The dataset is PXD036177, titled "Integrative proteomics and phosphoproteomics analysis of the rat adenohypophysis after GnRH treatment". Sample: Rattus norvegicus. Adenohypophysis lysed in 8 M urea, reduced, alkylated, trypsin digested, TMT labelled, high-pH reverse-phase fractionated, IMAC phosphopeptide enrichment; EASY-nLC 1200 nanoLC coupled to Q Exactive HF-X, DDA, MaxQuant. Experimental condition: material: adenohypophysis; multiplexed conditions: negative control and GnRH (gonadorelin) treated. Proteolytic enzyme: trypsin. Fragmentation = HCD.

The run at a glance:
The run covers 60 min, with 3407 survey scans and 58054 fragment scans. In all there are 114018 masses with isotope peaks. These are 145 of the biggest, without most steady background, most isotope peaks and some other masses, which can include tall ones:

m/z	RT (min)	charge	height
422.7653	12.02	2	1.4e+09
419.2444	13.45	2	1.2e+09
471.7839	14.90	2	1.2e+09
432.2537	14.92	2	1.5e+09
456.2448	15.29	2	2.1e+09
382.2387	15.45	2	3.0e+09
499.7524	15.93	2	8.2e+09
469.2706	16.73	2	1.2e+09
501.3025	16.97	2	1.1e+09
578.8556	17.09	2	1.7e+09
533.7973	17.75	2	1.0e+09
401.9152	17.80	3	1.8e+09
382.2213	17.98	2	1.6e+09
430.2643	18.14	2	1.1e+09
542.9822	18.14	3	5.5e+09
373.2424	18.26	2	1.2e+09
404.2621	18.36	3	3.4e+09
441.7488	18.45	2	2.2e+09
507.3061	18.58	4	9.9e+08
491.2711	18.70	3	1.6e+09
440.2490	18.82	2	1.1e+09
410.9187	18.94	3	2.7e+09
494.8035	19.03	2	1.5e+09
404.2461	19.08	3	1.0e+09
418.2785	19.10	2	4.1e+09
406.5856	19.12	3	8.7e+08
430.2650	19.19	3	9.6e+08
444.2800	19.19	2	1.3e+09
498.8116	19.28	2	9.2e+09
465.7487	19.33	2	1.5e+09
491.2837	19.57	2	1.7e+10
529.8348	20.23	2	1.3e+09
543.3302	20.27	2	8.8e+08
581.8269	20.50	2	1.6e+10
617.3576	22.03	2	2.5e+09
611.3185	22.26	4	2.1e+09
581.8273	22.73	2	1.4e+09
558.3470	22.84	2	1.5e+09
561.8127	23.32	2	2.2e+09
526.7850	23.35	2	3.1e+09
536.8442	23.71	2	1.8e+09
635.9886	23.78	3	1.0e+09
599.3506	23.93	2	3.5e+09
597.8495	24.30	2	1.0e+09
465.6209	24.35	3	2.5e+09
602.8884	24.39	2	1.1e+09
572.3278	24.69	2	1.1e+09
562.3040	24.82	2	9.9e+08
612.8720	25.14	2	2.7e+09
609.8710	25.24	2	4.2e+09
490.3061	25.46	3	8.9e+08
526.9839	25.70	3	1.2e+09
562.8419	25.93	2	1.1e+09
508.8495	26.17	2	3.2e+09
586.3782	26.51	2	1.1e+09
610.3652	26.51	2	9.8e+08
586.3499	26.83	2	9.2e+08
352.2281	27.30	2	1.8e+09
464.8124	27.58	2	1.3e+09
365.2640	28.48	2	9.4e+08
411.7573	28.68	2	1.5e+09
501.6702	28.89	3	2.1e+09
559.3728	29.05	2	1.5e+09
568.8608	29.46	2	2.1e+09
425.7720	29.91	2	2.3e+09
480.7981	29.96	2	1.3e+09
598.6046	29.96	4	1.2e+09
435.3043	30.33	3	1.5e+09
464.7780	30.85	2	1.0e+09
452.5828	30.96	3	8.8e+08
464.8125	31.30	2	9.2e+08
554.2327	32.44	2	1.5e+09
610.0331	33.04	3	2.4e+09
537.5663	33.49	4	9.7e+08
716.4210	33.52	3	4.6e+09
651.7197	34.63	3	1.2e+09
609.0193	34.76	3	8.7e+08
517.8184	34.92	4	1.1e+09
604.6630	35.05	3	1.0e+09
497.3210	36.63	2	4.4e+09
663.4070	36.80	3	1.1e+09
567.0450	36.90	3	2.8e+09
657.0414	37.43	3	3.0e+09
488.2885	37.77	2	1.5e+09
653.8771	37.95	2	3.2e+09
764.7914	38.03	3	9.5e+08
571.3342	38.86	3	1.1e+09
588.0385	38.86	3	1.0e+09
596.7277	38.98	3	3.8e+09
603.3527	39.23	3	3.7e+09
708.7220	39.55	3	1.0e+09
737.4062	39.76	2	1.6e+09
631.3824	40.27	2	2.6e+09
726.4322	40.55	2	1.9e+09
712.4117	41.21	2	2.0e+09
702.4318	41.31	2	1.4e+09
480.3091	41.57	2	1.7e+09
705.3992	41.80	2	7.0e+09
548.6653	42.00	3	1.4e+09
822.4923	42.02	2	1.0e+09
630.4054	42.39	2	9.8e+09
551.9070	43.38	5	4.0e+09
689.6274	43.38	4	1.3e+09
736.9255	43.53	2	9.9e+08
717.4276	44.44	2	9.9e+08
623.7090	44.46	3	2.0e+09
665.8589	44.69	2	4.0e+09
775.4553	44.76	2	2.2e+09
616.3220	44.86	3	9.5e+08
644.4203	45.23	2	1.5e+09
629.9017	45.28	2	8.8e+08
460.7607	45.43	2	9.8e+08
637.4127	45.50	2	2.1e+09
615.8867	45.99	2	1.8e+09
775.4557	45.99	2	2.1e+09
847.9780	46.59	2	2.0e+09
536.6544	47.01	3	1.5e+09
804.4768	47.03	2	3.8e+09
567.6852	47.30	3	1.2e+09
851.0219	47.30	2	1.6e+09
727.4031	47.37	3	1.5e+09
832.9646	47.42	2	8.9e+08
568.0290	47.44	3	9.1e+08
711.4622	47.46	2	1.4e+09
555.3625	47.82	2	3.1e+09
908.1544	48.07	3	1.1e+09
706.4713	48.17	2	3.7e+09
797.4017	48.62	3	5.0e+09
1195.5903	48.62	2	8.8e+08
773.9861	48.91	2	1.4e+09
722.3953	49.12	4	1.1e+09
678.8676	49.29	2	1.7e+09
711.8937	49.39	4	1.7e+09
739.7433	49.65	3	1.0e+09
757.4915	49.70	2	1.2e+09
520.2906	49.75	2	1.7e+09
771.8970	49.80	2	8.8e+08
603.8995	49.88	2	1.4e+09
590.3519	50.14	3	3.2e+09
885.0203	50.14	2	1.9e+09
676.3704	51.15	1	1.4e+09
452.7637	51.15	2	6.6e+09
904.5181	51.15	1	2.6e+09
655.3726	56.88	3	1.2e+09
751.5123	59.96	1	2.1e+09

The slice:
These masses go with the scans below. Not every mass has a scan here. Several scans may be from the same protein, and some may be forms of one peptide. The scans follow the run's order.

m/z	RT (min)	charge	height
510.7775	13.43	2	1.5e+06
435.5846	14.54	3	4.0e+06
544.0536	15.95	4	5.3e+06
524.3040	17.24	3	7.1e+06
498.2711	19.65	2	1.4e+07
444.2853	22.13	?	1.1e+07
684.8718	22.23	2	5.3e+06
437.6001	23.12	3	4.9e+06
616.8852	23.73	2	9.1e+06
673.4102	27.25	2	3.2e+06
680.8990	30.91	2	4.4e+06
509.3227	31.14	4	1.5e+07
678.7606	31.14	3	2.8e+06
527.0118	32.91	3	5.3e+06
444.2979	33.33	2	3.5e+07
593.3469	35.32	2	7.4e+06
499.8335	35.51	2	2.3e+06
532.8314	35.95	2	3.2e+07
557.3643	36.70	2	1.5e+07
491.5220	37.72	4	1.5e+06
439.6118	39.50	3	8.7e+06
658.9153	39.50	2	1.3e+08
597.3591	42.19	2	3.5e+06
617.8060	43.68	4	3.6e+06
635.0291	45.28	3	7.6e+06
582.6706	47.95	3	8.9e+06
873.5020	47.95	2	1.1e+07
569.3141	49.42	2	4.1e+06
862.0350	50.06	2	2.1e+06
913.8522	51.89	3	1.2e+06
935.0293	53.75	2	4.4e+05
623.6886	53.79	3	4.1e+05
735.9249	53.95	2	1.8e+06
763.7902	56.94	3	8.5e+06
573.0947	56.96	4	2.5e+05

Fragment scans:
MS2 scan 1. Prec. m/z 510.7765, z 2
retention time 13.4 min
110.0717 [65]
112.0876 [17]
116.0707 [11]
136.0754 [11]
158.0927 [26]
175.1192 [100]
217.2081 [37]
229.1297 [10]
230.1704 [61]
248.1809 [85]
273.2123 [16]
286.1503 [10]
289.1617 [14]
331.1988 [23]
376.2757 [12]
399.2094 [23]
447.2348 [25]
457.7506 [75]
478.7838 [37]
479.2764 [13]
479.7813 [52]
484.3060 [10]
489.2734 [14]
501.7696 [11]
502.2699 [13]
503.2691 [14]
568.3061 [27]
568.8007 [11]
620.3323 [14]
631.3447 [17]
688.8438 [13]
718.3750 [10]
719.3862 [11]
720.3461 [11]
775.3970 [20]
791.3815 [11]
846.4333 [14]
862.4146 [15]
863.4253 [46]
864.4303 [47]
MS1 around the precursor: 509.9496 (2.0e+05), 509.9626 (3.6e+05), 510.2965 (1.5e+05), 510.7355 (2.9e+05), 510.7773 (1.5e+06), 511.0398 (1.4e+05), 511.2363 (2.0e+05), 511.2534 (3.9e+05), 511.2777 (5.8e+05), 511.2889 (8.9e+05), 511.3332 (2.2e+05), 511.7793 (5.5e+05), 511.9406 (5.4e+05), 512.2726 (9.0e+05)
Fragment annotation:
175.1192,y1
230.1704,intact tag
158.0927,y1-17
775.3970,b6
112.0876,R-17 immonium
631.3447,b4
273.2123,a1
846.4333,b7
502.2699,precursor-18^2 isotope
501.7696,precursor-18^2
720.3461,y7
718.3750,b5
229.1297,y2-17
286.1503,y3-17
Proposed sequence: (tmt)-AC(cam)GLSGAR, confident

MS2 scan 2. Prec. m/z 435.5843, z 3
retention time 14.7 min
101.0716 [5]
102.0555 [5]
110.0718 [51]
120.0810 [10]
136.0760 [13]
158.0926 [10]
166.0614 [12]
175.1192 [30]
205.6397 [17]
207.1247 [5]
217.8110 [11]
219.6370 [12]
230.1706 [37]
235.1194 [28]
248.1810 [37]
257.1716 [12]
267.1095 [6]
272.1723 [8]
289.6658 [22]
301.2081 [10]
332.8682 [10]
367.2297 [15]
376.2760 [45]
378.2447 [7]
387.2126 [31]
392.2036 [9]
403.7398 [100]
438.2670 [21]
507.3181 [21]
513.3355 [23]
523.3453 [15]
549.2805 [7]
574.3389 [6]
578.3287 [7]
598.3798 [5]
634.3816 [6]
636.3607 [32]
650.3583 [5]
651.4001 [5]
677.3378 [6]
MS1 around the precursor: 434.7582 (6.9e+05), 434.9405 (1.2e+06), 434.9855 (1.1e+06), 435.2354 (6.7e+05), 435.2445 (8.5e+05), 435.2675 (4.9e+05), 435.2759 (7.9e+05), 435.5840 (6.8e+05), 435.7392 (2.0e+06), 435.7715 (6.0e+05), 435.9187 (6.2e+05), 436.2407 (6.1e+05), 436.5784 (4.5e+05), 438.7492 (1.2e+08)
Fragment annotation:
110.0718,H immonium
376.2760,y1
230.1706,intact tag
438.2670,b2
523.3453,y2
219.6370,b2^2
120.0810,F immonium
301.2081,b1
634.3816,y3-17
651.4001,y3
101.0716,Q immonium
102.0555,E immonium
Proposed sequence: (tmt)-AHSEQFK(tmt), confident

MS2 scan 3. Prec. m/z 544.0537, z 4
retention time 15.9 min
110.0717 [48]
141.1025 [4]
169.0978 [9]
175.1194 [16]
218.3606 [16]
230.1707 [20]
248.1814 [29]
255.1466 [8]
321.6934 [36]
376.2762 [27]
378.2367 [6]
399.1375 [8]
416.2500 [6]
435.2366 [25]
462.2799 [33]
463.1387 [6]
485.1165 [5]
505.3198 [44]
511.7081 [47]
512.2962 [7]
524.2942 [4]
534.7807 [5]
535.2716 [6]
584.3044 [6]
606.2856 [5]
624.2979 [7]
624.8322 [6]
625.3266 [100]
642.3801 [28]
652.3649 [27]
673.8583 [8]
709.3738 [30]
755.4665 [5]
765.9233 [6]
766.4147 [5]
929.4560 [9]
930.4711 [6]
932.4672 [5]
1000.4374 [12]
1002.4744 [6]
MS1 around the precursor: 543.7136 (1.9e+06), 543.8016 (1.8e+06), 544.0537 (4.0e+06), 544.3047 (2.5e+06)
Fragment annotation:
110.0717,H immonium
505.3198,y2
321.6934,b3^2
709.3738,y10^2
642.3801,b3
376.2762,y1
584.3044,y8^2
Proposed sequence: (tmt)-QQRNLHAHPVEEEK(tmt), possible

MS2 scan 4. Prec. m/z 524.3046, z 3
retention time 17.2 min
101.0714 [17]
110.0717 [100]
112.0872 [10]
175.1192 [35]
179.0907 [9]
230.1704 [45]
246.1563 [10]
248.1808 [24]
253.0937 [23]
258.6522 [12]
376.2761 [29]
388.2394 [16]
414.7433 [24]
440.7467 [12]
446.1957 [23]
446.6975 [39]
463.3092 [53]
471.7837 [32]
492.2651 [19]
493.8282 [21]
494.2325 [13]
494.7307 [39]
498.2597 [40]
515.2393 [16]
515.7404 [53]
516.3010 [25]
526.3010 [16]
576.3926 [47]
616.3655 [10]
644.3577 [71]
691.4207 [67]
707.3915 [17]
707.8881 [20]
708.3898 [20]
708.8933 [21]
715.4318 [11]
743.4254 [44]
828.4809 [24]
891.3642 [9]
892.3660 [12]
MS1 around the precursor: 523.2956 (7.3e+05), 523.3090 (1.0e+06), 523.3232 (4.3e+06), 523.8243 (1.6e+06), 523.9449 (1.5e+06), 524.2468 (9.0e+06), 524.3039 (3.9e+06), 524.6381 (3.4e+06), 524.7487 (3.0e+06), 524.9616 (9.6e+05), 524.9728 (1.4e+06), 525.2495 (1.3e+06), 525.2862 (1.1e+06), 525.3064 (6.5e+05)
Fragment annotation:
110.0717,H immonium
644.3577,b4
691.4207,y4
463.3092,y2
576.3926,y3
230.1704,intact tag
743.4254,b5
498.2597,b7^2
376.2761,y1
516.3010,b3
414.7433,y5^2
828.4809,y5
253.0937,internal-HD
101.0714,Q immonium
388.2394,b2
440.7467,b6^2
715.4318,a5
616.3655,a4
Proposed sequence: (tmt)-SAQQVHDISK(tmt), confident

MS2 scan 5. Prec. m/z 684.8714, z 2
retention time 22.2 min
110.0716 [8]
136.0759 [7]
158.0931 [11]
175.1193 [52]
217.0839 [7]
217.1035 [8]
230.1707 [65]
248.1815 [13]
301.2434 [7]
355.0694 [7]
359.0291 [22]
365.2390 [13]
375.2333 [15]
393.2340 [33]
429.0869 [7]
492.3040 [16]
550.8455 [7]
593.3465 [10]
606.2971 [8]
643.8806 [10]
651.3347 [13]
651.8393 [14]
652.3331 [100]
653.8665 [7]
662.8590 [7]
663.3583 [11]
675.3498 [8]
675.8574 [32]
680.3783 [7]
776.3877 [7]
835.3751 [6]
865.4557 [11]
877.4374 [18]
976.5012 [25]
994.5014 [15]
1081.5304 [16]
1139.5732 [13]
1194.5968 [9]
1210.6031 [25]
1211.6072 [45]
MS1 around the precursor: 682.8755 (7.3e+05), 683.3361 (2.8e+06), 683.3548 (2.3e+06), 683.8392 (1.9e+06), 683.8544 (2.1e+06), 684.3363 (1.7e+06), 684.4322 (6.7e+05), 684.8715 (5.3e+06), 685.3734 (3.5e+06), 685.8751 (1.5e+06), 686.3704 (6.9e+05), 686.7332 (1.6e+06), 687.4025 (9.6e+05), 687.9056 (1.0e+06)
Fragment annotation:
230.1707,intact tag
175.1193,y1
393.2340,b1
675.8574,precursor-18^2
976.5012,y9
877.4374,y8
492.3040,b2
1081.5304,b8
375.2333,y3
994.5014,b7
365.2390,a1
865.4557,b6
158.0931,y1-17
593.3465,b3
776.3877,y7
680.3783,b4
136.0759,Y immonium
Proposed sequence: (tmt)-YVTSGQESLR, confident

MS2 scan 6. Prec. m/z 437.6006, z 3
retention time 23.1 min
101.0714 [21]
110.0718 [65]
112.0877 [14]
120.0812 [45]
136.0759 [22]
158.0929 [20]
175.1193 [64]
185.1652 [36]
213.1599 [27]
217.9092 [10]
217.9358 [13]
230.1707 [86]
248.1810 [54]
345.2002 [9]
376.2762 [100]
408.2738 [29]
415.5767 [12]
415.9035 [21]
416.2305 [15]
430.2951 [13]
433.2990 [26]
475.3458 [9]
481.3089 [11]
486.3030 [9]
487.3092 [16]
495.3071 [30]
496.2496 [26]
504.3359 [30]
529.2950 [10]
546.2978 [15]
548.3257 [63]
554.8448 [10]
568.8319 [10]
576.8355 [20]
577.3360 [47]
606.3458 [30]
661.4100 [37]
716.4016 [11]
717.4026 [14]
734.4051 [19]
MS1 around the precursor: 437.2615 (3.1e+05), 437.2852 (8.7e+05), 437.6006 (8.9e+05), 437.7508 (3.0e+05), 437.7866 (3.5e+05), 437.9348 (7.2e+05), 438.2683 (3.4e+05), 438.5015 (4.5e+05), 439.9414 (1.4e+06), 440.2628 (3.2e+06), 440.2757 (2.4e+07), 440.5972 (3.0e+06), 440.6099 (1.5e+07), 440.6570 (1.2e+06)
Fragment annotation:
230.1707,intact tag
175.1193,y1
120.0812,F immonium
495.3071,b5^2
408.2738,b3^2
496.2496,y4
158.0929,y1-17
112.0877,R-17 immonium
568.8319,b6^2
486.3030,b5-18^2
Proposed sequence: (tmt)-K(tmt)LDSSFR, probable

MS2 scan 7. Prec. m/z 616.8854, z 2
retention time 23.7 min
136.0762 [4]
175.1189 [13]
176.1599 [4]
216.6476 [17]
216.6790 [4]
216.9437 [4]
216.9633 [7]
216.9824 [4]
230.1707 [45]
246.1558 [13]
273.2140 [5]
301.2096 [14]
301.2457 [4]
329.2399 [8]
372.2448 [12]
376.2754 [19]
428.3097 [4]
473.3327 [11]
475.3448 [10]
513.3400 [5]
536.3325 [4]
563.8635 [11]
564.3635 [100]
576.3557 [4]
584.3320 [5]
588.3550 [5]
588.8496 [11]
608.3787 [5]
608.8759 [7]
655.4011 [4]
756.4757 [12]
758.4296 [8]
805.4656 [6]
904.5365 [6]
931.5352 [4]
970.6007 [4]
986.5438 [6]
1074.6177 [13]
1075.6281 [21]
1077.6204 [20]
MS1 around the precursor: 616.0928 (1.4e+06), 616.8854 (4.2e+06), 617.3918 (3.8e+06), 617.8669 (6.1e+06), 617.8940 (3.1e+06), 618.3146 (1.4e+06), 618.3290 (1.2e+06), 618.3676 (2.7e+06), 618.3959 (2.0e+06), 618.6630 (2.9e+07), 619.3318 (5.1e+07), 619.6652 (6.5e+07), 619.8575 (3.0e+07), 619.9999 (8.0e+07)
Fragment annotation:
230.1707,intact tag
376.2754,y1
475.3448,y2
329.2399,b1
758.4296,b5
904.5365,y6
805.4656,y5
608.3787,precursor-17^2
301.2457,a1
428.3097,b2
Proposed sequence: (tmt)-VVSQDVK(tmt), probable

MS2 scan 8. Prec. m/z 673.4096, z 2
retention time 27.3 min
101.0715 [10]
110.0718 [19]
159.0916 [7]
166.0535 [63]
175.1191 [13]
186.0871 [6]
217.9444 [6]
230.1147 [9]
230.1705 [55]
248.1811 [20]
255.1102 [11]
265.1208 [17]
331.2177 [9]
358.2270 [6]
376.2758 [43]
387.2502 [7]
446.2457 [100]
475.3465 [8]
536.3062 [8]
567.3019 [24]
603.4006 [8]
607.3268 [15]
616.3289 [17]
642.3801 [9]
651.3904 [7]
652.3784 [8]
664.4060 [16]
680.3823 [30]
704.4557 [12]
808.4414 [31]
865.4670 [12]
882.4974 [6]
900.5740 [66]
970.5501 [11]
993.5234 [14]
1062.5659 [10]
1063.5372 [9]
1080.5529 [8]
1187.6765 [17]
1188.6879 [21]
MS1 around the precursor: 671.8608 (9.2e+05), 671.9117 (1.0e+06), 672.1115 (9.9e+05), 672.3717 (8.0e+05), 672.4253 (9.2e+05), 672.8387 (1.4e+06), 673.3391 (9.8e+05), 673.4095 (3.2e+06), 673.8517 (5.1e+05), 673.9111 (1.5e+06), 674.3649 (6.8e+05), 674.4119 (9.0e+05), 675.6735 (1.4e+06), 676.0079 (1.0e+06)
Fragment annotation:
446.2457,b2
900.5740,y7
230.1705,intact tag
376.2758,y1
664.4060,precursor-18^2
704.4557,y5
970.5501,b8
230.1147,internal-TGA
331.2177,b1
475.3465,y2
603.4006,y4
Proposed sequence: (tmt)-TDPVTGAVK(tmt), confident

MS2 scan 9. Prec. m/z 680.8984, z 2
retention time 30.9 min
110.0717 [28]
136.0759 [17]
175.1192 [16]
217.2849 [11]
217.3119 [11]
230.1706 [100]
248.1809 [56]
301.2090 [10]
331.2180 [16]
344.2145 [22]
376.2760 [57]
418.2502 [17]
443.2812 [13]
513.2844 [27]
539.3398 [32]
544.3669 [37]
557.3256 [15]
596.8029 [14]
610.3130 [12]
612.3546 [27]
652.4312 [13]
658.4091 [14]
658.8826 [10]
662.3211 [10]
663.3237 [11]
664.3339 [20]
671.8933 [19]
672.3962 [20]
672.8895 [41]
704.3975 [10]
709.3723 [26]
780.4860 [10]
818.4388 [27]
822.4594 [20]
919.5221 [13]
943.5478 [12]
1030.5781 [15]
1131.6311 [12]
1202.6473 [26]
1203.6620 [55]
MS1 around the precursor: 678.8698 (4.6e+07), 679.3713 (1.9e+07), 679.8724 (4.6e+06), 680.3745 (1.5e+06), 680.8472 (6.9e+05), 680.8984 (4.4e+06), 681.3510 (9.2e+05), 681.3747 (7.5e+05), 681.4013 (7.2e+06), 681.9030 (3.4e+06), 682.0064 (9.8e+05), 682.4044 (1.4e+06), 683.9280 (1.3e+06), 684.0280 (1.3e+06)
Fragment annotation:
230.1706,intact tag
376.2760,y1
539.3398,y2
709.3723,b4
822.4594,b5
672.3962,precursor-18^2 isotope
671.8933,precursor-18^2
136.0759,Y immonium
418.2502,b2
331.2180,b1
1030.5781,y6
943.5478,y5
780.4860,y4
Proposed sequence: (tmt)-TSYQIYK(tmt), confident

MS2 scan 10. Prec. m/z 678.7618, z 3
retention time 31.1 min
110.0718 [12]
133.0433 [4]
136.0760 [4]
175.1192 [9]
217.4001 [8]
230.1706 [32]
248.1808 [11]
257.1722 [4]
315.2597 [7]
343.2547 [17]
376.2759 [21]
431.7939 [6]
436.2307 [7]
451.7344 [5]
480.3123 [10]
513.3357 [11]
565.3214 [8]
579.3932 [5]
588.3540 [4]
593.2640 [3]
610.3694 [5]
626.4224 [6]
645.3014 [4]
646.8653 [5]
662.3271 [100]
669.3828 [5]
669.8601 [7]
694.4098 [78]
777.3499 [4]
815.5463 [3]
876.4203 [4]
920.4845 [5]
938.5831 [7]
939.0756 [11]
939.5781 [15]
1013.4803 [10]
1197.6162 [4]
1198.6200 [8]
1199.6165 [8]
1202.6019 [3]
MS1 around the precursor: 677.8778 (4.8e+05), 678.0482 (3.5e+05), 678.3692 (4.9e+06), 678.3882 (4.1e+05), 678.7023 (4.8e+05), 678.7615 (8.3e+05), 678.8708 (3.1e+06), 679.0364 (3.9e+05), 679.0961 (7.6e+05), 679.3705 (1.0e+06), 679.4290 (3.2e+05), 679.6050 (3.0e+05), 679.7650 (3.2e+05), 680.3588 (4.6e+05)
Fragment annotation:
230.1706,intact tag
376.2759,y1
343.2547,b1
315.2597,a1
431.7939,y3^2
610.3694,y6^2
815.5463,b3
Proposed sequence: (tmt)-LK(tmt)DLEDK(tmt)EK(tmt), probable
Probably co-isolated: (tmt)-LHVDPENFR, 2+, precursor 678.37. Ions: y1 175.1192, y3 436.2307, b2 480.3123, y5 662.3271, b4 694.4098, y6 777.3499, y7 876.4203, y8 1013.4803

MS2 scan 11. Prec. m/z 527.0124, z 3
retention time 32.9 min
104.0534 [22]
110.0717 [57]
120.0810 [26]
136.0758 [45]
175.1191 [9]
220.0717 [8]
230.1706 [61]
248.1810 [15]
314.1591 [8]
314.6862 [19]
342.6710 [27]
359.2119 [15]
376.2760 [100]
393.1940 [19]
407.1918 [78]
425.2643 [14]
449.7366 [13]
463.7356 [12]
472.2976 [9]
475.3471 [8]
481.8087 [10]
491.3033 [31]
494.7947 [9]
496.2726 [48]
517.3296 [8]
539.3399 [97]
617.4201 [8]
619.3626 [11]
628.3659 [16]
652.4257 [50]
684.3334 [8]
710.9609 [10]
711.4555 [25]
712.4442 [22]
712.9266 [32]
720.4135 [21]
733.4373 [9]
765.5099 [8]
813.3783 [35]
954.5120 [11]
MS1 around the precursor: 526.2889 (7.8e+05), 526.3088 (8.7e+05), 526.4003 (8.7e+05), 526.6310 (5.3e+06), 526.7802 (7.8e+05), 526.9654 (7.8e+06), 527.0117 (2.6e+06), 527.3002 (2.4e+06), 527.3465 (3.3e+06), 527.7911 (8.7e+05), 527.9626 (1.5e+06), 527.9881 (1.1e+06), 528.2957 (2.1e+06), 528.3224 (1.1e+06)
Fragment annotation:
376.2760,y1
230.1706,intact tag
120.0810,F immonium
481.8087,b4^2
475.3471,y2
617.4201,y4
517.3296,b5^2
Proposed sequence: (tmt)-K(tmt)VFEAAVK(tmt), confident
Probably co-isolated: (tmt)-EHMGEILYK(tmt), 3+, precursor 526.63. Ions: b2 496.2726, y2 539.3399, y3 652.4257, b4 684.3334, y4 765.5099, b5 813.3783

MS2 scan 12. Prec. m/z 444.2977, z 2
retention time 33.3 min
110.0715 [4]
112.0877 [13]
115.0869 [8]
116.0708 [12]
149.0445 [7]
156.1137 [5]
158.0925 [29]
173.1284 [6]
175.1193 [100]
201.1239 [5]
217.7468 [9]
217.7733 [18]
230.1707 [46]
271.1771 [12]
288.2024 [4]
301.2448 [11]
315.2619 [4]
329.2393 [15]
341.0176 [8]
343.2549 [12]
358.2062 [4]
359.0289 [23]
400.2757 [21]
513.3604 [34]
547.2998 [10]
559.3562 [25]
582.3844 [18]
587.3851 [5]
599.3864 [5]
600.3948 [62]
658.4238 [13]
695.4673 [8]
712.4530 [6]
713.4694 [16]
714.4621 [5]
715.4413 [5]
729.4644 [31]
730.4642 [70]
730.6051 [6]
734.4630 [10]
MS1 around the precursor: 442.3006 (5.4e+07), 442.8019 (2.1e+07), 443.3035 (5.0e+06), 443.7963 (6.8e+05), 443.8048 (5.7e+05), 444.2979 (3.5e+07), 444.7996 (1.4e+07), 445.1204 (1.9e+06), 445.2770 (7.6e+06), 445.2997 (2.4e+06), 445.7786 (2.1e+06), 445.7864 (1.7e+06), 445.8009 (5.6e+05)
Fragment annotation: no ion series assigned
Proposed sequence: unknown

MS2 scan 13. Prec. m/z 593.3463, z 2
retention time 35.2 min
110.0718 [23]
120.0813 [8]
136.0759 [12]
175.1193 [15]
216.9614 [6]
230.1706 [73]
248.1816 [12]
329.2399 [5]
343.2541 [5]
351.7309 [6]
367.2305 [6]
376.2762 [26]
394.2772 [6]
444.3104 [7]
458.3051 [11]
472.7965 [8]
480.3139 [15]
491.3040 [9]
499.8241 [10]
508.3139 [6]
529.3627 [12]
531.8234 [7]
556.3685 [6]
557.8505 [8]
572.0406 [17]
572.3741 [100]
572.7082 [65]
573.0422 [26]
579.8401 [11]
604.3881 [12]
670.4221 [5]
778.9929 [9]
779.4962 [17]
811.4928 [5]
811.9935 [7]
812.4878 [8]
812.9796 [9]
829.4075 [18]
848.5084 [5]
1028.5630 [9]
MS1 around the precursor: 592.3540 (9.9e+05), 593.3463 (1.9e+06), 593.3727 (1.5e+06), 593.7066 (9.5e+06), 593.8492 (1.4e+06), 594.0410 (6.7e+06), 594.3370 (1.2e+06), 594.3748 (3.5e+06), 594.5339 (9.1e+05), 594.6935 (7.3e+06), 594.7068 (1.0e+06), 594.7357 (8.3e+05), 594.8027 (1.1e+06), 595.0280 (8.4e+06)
Fragment annotation:
230.1706,intact tag
175.1193,y1
136.0759,Y immonium
329.2399,b1
848.5084,b6
Proposed sequence: (tmt)-VLTAYAYR, probable

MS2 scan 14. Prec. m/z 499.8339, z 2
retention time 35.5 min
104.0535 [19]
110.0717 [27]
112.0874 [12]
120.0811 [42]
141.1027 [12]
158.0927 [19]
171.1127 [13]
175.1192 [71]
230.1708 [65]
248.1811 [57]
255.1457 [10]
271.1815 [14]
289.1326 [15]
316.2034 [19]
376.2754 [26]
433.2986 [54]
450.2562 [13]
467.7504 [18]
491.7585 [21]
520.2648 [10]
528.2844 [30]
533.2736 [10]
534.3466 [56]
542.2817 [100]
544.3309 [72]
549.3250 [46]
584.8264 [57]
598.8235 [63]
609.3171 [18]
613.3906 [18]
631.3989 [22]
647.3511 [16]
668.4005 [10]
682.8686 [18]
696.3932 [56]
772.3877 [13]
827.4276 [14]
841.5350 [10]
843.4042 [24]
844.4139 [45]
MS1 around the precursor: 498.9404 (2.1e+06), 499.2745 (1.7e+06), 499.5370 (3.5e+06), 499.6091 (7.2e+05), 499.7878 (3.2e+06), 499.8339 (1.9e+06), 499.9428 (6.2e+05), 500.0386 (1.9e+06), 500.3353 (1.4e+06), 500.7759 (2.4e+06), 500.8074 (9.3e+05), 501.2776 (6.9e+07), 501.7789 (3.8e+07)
Fragment annotation:
175.1192,y1
230.1708,intact tag
158.0927,y1-17
112.0874,R-17 immonium
255.1457,y2-17
Proposed sequence: (tmt)-IATIVPR, unlikely or (tmt)-LITGLPR, unlikely
Different peptides fit this precursor.

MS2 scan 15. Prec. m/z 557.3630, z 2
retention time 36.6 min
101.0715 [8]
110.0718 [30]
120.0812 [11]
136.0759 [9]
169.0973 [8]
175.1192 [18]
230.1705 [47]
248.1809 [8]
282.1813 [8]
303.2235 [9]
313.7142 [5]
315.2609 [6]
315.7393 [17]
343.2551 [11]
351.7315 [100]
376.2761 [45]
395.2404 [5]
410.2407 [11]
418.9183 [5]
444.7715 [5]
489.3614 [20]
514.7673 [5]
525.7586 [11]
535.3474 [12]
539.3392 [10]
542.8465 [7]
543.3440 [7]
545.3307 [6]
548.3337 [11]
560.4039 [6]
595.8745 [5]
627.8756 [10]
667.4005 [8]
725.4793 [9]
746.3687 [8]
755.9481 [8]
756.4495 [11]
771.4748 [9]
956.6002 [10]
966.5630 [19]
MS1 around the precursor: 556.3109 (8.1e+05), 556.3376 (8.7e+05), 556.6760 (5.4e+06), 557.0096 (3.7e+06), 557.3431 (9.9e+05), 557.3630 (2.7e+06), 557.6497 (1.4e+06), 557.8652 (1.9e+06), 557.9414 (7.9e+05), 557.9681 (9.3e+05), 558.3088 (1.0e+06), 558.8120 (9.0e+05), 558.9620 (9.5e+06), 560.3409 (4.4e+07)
Fragment annotation:
230.1705,intact tag
175.1192,y1
343.2551,b1
539.3392,y5-18
771.4748,y7
725.4793,b5
315.2609,a1
Proposed sequence: (tmt)-IITPAITR, probable

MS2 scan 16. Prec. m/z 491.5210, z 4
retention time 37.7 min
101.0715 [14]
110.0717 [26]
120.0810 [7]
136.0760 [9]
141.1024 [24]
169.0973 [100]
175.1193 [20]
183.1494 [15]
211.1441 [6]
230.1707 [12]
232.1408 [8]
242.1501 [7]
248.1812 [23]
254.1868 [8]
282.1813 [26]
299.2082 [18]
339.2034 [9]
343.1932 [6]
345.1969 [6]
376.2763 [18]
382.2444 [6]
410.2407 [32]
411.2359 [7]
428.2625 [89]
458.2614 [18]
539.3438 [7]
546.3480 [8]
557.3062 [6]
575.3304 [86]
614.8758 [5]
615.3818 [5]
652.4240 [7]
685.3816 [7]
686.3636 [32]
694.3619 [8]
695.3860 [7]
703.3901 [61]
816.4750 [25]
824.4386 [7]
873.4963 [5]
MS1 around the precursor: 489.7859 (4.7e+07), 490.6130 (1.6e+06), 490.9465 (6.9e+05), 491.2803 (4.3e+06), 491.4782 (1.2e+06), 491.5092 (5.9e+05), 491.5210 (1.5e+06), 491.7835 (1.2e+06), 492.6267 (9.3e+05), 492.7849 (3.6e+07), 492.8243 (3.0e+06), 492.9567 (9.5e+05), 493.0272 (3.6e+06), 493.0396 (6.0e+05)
Fragment annotation:
686.3636,b4
110.0717,H immonium
376.2763,y1
458.2614,b2
230.1707,intact tag
136.0760,Y immonium
539.3438,y2
652.4240,y3
Proposed sequence: (tmt)-NNIDYEPVHLYK(tmt), probable

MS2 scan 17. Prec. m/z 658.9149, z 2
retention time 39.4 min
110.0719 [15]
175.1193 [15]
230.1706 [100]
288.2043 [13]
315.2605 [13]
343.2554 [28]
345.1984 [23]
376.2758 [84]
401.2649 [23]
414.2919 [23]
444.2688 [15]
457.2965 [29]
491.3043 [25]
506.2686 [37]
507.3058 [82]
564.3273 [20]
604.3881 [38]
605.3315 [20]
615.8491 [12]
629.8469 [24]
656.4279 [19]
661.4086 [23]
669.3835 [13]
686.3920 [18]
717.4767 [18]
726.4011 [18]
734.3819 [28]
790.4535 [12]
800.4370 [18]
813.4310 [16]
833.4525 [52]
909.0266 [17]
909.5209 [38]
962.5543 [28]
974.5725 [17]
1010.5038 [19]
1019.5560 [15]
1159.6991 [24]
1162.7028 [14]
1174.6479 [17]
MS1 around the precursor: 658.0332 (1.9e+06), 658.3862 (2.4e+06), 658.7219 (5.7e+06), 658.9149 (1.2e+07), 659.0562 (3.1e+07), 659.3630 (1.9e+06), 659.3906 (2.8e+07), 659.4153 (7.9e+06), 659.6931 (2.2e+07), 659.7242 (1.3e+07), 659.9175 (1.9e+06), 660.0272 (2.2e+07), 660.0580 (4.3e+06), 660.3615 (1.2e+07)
Fragment annotation:
230.1706,intact tag
376.2758,y1
604.3881,y3
343.2554,b1
414.2919,b2
661.4086,y4
974.5725,y7
315.2605,a1
790.4535,y5
Proposed sequence: (tmt)-LALEGVEK(tmt), confident

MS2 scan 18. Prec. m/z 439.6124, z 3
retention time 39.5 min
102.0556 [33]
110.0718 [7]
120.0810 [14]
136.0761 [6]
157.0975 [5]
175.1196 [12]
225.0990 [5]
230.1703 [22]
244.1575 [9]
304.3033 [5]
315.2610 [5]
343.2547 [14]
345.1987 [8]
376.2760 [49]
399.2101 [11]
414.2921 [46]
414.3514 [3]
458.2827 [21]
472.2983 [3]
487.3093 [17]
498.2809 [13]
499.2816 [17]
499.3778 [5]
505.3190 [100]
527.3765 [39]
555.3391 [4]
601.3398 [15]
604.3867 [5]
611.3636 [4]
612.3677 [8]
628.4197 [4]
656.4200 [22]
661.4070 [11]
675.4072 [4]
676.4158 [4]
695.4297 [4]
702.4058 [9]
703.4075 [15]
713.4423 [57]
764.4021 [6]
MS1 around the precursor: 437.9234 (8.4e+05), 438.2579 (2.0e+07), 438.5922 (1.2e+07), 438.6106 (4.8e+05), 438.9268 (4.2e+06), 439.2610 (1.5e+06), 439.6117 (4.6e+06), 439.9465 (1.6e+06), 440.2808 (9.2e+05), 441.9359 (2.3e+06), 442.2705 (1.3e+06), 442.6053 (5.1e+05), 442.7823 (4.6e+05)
Same neutral mass as scan 17, at another charge and at about the same time. Recurring here: scan 17's b1, b2, y1, y3 and y4.
Fragment annotation:
505.3190,y2
713.4423,b5
376.2760,y1
414.2921,b2
527.3765,b3
102.0556,E immonium
656.4200,b4
230.1703,intact tag
487.3093,y2-18
343.2547,b1
661.4070,y4
244.1575,y2-18^2
315.2610,a1
604.3867,y3
499.3778,a3
157.0975,internal-GV
695.4297,b5-18
628.4197,a4
Proposed sequence: (tmt)-LALEGVEK(tmt), confident
Probably co-isolated: (tmt)-DLPFIVSHR, 3+, precursor 438.26. Ions: y1 175.1196, y3 399.2101, b2 458.2827, y4 498.2809, b3 555.3391, y5 611.3636, b4 702.4058

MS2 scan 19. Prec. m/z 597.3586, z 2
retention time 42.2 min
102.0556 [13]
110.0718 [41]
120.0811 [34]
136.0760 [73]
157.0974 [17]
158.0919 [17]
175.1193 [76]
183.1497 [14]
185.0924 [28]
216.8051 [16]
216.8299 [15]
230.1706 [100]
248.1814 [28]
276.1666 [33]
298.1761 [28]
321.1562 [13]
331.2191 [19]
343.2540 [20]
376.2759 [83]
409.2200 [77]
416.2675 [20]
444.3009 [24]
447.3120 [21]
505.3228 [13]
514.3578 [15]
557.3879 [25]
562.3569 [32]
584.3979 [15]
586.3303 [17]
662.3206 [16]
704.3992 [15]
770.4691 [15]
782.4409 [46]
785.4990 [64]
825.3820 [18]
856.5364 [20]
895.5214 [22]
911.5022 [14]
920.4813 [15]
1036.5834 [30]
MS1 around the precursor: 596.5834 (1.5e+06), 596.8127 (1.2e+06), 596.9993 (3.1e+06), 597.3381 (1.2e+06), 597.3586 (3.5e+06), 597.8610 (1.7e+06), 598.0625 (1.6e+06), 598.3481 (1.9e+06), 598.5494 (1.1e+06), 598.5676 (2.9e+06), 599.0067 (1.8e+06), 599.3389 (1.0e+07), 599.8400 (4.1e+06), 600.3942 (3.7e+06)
Fragment annotation:
230.1706,intact tag
409.2200,y3
175.1193,y1
136.0760,Y immonium
785.4990,b5
557.3879,b3
444.3009,b2
856.5364,b6
331.2191,b1
158.0919,y1-17
321.1562,y2-17
Proposed sequence: (tmt)-TLLLDAYR, confident

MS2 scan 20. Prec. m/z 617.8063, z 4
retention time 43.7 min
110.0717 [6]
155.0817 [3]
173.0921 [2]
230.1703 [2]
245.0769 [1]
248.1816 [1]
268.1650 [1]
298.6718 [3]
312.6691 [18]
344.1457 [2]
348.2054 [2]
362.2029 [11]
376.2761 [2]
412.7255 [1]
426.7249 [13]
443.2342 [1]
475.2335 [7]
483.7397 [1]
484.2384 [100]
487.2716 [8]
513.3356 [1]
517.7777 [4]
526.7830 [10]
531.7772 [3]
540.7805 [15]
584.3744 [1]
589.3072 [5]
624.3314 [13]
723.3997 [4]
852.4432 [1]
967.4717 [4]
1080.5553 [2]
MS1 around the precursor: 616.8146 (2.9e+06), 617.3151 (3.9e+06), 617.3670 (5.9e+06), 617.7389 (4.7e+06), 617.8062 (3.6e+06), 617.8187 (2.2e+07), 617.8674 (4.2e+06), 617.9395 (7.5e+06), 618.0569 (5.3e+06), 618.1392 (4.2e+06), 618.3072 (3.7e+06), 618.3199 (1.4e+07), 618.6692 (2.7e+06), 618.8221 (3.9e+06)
Fragment annotation:
426.7249,y8-18^2
110.0717,H immonium
230.1703,intact tag
852.4432,y8-18
443.2342,b6^2
Proposed sequence: (tmt)-FHGGWALIDC(cam)DPSLTDAAHR, possible

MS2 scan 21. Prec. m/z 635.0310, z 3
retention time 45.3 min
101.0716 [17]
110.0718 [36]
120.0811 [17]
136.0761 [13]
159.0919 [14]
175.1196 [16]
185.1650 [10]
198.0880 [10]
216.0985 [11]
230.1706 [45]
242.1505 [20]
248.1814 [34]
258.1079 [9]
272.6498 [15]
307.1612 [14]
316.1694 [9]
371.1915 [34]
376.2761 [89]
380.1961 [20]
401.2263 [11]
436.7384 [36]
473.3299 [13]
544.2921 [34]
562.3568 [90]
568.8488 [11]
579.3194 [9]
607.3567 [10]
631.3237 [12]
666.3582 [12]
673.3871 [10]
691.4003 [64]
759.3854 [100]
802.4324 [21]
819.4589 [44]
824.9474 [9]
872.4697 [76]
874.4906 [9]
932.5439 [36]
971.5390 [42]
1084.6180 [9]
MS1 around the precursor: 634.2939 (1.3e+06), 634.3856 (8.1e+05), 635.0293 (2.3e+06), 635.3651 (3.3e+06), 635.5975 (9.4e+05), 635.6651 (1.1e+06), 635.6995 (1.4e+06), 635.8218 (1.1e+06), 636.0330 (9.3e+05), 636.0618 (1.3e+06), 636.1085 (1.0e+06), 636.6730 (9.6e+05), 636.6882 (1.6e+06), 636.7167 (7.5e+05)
Fragment annotation:
759.3854,b5
562.3568,y2
376.2761,y1
872.4697,b6
691.4003,y3
230.1706,intact tag
819.4589,y4
971.5390,b7
932.5439,y5
371.1915,internal-LQE
544.2921,b3
802.4324,y4-17
242.1505,internal-QL
101.0716,Q immonium
159.0919,W immonium
631.3237,b4
401.2263,y4-18^2
216.0985,internal-QS
198.0880,internal-QS-18
673.3871,y3-18
1084.6180,b8
258.1079,internal-QE
Proposed sequence: (tmt)-DAQSQLVLQEWK(tmt), confident

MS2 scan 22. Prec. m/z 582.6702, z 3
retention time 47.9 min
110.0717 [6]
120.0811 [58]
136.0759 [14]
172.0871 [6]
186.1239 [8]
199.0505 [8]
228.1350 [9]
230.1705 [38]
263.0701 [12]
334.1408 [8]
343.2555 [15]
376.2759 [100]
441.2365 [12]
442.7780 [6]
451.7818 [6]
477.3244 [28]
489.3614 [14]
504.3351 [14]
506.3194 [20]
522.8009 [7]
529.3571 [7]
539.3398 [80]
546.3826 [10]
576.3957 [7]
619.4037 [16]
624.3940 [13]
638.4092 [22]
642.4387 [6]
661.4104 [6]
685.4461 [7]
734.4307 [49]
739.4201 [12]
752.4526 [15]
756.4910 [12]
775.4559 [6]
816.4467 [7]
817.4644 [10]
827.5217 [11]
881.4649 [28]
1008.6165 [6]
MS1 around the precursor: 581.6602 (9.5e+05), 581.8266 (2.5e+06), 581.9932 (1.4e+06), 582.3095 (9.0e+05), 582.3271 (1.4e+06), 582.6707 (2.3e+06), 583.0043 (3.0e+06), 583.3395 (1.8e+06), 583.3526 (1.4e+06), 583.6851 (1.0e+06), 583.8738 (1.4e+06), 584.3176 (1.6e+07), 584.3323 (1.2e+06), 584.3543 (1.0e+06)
Fragment annotation:
376.2759,y1
539.3398,y2
734.4307,b4
230.1705,intact tag
881.4649,b5
638.4092,y3
506.3194,b2
619.4037,b3
752.4526,y4
343.2555,b1
136.0759,Y immonium
263.0701,internal-DM(ox)
817.4644,b5-64
228.1350,internal-LN
Proposed sequence: (tmt)-IYLDM(ox)LNVYK(tmt), confident

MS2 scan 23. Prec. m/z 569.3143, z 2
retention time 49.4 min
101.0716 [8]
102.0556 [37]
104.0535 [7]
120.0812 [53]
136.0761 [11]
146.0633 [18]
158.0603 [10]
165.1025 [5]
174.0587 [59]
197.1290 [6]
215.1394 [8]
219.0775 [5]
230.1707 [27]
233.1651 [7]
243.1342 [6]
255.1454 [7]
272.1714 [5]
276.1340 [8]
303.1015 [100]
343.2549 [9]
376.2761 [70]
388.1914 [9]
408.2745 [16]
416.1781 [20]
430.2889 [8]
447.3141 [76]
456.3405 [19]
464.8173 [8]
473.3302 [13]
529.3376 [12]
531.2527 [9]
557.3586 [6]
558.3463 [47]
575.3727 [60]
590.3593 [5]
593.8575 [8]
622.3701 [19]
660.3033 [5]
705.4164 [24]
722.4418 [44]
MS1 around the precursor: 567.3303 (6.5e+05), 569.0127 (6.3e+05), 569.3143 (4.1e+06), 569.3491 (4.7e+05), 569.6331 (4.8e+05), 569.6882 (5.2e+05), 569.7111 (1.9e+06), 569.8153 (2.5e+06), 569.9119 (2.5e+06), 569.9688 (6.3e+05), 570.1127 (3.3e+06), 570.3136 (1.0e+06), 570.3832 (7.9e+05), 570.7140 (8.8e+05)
Fragment annotation:
303.1015,b2
447.3141,y2
376.2761,y1
575.3727,y3
174.0587,b1
120.0812,F immonium
558.3463,y3-17
722.4418,y4
102.0556,E immonium
230.1707,intact tag
705.4164,y4-17
146.0633,a1
388.1914,a3
430.2889,y2-17
276.1340,internal-FQ
215.1394,internal-EL-28
101.0716,Q immonium
104.0535,M immonium
557.3586,y3-18
243.1342,internal-EL
Proposed sequence: (ac)-MELFQAK(tmt), confident

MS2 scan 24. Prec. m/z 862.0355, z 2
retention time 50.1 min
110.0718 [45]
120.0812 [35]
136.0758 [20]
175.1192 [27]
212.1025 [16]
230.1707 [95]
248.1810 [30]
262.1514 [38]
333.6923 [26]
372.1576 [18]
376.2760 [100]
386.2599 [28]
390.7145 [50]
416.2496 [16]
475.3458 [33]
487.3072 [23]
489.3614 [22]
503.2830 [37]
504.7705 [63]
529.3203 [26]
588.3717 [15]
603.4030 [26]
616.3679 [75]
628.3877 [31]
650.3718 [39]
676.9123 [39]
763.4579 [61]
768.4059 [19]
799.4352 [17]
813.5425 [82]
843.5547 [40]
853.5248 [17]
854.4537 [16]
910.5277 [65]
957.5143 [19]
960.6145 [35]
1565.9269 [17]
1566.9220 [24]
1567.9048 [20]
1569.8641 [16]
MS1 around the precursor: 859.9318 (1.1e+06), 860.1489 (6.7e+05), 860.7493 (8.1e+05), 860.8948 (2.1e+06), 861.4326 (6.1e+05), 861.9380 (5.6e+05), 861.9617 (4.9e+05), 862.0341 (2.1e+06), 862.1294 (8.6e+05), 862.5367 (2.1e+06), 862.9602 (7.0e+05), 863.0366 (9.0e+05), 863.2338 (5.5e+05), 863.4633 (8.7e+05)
Fragment annotation:
376.2760,y1
230.1707,intact tag
813.5425,y5
910.5277,b6
763.4579,b5
650.3718,b4
960.6145,y6
120.0812,F immonium
475.3458,y2
386.2599,b2
603.4030,y3
487.3072,b3
136.0758,Y immonium
853.5248,precursor-17^2
Proposed sequence: (tmt)-GVTYLFPIQVK(tmt), confident

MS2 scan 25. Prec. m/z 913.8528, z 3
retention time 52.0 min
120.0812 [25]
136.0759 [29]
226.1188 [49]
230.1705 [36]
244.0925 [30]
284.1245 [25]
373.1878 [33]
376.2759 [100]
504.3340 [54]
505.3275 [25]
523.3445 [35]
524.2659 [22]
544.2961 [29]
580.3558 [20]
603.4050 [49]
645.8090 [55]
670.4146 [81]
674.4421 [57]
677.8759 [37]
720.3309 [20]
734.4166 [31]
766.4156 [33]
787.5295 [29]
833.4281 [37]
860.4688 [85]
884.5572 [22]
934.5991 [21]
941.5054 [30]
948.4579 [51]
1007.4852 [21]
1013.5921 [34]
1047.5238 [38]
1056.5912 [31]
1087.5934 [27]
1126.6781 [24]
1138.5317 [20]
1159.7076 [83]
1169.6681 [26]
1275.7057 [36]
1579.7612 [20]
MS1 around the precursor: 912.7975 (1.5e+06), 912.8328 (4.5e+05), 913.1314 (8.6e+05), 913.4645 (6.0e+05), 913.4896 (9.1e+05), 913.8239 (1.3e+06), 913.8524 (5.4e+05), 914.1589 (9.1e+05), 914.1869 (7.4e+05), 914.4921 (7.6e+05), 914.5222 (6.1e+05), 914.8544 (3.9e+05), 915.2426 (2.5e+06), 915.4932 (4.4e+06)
Fragment annotation:
376.2759,y1
860.4688,b7
670.4146,y3
230.1705,intact tag
523.3445,y2
1013.5921,y6
1056.5912,b9
1169.6681,b10
120.0812,F immonium
1126.6781,y7
884.5572,y5
Proposed sequence: (tmt)-AAATTSQPVLTSQQIETIFFK(tmt), probable
Probably co-isolated: (tmt)-DM(ox)DLIDVNEAFAPQFLAVQK(tmt), 3+, precursor 913.49. Ions: y2 504.3340, y3 603.4050, y4 674.4421, y5 787.5295, b5 833.4281, y6 934.5991, b6 948.4579, b7 1047.5238, y8 1159.7076, b12 1579.7612

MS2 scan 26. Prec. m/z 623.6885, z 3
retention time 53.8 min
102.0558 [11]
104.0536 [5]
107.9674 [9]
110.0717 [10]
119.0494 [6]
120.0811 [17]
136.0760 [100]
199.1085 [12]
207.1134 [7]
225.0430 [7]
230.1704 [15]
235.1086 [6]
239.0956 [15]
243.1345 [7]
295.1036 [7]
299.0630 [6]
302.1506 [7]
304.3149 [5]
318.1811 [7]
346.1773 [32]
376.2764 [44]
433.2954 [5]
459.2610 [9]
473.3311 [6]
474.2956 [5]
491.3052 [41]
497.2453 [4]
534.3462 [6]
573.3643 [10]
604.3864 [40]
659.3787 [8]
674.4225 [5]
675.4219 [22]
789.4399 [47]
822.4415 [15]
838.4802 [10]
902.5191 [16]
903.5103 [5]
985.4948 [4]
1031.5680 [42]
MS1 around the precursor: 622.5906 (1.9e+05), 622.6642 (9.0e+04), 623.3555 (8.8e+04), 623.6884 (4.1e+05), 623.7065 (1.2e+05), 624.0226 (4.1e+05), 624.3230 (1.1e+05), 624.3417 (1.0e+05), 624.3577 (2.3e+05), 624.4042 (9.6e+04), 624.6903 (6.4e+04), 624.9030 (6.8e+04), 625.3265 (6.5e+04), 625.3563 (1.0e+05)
Fragment annotation:
136.0760,Y immonium
789.4399,b5
376.2764,y1
1031.5680,b7
491.3052,y2
604.3864,y3
675.4219,y4
902.5191,b6
230.1704,intact tag
102.0558,E immonium
838.4802,y5
573.3643,b3
243.1345,internal-LE
207.1134,internal-YA-28
235.1086,internal-YA
474.2956,b2
104.0536,M immonium
674.4225,b4
Proposed sequence: (tmt)-MLVTDLEYALDK(tmt), confident

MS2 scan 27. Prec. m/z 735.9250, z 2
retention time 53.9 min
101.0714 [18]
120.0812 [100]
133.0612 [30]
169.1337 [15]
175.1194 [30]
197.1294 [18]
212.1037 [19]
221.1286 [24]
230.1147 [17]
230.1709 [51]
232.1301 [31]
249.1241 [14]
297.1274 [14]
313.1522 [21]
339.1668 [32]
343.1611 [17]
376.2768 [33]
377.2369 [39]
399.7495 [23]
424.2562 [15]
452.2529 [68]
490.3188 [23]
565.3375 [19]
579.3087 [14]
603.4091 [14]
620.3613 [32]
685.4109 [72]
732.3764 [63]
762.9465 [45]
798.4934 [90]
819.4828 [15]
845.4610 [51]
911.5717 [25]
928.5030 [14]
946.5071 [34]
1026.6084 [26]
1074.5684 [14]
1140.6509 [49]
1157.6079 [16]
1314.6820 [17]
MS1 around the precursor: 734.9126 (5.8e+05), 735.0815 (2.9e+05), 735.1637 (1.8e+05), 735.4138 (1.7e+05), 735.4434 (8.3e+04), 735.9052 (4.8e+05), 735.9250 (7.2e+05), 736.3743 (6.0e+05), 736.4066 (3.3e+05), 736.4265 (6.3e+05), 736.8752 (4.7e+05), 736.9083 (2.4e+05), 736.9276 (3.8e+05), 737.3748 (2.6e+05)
Fragment annotation:
798.4934,b5
685.4109,b4
230.1709,intact tag
1140.6509,b8
232.1301,y2
133.0612,y1
1026.6084,b7
911.5717,b6
343.1611,internal-DIN
Proposed sequence: (tmt)-LDINLLDNVVN, confident

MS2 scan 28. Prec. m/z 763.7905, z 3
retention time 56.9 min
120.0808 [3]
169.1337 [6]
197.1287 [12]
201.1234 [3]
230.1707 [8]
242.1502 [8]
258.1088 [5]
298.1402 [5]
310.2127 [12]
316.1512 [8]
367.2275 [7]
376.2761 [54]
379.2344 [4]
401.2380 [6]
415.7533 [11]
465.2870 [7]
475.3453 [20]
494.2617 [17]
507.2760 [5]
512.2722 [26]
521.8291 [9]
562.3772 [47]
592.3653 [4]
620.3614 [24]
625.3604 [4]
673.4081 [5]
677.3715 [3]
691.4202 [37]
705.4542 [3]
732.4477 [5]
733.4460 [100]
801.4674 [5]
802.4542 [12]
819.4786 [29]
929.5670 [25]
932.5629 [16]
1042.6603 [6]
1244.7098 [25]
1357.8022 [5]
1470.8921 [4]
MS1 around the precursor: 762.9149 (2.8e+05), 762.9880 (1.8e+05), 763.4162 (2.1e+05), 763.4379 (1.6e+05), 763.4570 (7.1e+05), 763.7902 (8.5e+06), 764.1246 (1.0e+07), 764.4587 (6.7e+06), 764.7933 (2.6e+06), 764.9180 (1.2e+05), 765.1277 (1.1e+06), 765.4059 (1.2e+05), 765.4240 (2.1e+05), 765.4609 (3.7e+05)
Fragment annotation:
733.4460,b4
376.2761,y1
562.3772,y3
691.4202,y4
819.4786,y5
512.2722,internal-PVLSD
929.5670,b6
1244.7098,b9
620.3614,b3
475.3453,y2
932.5629,y6
802.4542,y5-17
197.1287,internal-PV
310.2127,internal-IPV
230.1707,intact tag
316.1512,internal-LSD
242.1502,internal-LQ
1042.6603,b7
401.2380,y5-18^2
169.1337,internal-PV-28
673.4081,y4-18
1357.8022,b10
258.1088,internal-QE
298.1402,internal-LSD-18
801.4674,y5-18
507.2760,b2
592.3653,a3
625.3604,internal-PVLSDI
1470.8921,b11
201.1234,internal-LS
705.4542,a4
Proposed sequence: (tmt)-YNIIPVLSDILQESVK(tmt), confident

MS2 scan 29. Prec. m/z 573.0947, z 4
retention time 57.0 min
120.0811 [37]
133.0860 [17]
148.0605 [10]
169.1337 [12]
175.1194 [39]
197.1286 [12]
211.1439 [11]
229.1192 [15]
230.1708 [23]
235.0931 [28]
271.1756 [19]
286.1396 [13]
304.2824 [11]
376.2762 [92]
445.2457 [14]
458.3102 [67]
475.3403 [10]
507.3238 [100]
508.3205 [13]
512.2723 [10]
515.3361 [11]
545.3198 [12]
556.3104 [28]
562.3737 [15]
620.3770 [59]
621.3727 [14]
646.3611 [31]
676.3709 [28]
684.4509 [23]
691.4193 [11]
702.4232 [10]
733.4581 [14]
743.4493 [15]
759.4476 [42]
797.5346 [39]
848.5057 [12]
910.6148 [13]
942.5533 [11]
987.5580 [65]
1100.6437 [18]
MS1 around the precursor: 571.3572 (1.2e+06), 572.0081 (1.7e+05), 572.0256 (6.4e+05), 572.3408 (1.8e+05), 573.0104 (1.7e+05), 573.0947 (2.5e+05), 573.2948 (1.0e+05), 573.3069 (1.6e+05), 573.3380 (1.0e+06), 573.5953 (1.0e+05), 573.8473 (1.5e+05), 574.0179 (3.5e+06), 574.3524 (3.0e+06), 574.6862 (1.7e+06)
Same neutral mass as scan 28, in a different charge state and at about the same time. Shared peaks include scan 28's b4, y1, y2, y3 and y4.
Fragment annotation:
376.2762,y1
458.3102,y2-17
230.1708,intact tag
562.3737,y3
733.4581,b4
691.4193,y4
475.3403,y2
512.2723,internal-PVLSD
Proposed sequence: (tmt)-YNIIPVLSDILQESVK(tmt), probable

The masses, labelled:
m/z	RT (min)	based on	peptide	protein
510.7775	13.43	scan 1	(tmt)-AC(cam)GLSGAR	Cabin1
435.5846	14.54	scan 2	(tmt)-AHSEQFK(tmt)	Tbc1d8b
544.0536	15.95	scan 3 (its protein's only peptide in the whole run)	(tmt)-QQRNLHAHPVEEEK(tmt) (only a guess)	Mettl25, if the peptide is right (rests on one peptide)
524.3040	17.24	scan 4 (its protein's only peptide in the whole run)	(tmt)-SAQQVHDISK(tmt)	Srbd1 (rests on one peptide)
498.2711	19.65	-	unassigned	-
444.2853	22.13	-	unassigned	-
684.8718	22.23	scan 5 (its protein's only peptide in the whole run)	(tmt)-YVTSGQESLR	Arhgap32 (rests on one peptide)
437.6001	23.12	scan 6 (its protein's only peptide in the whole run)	(tmt)-K(tmt)LDSSFR	Atm (rests on one peptide)
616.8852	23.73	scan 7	(tmt)-VVSQDVK(tmt)	Tbc1d8b
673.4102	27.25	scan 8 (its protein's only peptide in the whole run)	(tmt)-TDPVTGAVK(tmt)	Nalcn (rests on one peptide)
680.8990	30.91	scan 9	(tmt)-TSYQIYK(tmt)	Ttc39b
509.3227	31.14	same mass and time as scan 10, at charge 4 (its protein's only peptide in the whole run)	(tmt)-LK(tmt)DLEDK(tmt)EK(tmt)	Rnf20 (rests on one peptide)
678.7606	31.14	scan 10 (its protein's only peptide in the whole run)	(tmt)-LK(tmt)DLEDK(tmt)EK(tmt)	Rnf20 (rests on one peptide)
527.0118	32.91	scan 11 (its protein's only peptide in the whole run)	(tmt)-K(tmt)VFEAAVK(tmt)	Bace1 (rests on one peptide)
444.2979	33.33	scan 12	unassigned	-
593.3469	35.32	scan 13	(tmt)-VLTAYAYR	Tbc1d8b
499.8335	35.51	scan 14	(tmt)-IATIVPR (only a guess)	Cabin1, if the peptide is right
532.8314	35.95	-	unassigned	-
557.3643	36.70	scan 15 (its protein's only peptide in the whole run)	(tmt)-IITPAITR	Thrb (or a close relative) (rests on one peptide)
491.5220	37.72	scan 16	(tmt)-NNIDYEPVHLYK(tmt)	Nt5dc3
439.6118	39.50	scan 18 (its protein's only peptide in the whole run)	(tmt)-LALEGVEK(tmt)	Mapre2 (rests on one peptide)
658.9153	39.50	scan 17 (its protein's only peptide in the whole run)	(tmt)-LALEGVEK(tmt)	Mapre2 (rests on one peptide)
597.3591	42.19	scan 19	(tmt)-TLLLDAYR	Cabin1
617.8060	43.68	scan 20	(tmt)-FHGGWALIDC(cam)DPSLTDAAHR (uncertain)	Inpp5f, if the peptide is right
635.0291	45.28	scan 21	(tmt)-DAQSQLVLQEWK(tmt)	Nt5dc3
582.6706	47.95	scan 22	(tmt)-IYLDM(ox)LNVYK(tmt)	Xpo1
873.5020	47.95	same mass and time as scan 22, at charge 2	(tmt)-IYLDM(ox)LNVYK(tmt)	Xpo1
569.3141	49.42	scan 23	(ac)-MELFQAK(tmt)	Inpp5f
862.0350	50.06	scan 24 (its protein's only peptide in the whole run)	(tmt)-GVTYLFPIQVK(tmt)	Ddx50 (rests on one peptide)
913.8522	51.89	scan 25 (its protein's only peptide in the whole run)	(tmt)-AAATTSQPVLTSQQIETIFFK(tmt)	Bcr (rests on one peptide)
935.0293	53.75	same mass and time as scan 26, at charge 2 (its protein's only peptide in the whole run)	(tmt)-MLVTDLEYALDK(tmt)	Smg7 (rests on one peptide)
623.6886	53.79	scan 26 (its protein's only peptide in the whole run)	(tmt)-MLVTDLEYALDK(tmt)	Smg7 (rests on one peptide)
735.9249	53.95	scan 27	(tmt)-LDINLLDNVVN	Xpo1
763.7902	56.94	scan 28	(tmt)-YNIIPVLSDILQESVK(tmt)	Atp6v1h
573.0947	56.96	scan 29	(tmt)-YNIIPVLSDILQESVK(tmt)	Atp6v1h

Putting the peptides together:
- Scans 1 and 19: 2 peptides of Calcineurin-binding protein cabin-1 (Cabin1, O88480). These scans cover residues 1678-1685 and 1858-1865 of its 2182 residues. Scan 14 may belong here too.
- Scans 2, 7 and 13: 3 peptides of TBC1 domain family member 8B (Tbc1d8b, A0A0G2K9M5). These scans cover residues 282-288, 557-564 and 790-796 of its 1122 residues.
- Scans 16 and 21: 2 peptides of 5'-nucleotidase domain containing 3 (Nt5dc3, D3ZAI6). These scans cover residues 235-246 and 445-456 of its 546 residues.
- Scans 22 and 27: 2 peptides of Exportin-1 (Xpo1, Q80U96). These scans cover residues 23-33 and 713-722 of its 1071 residues.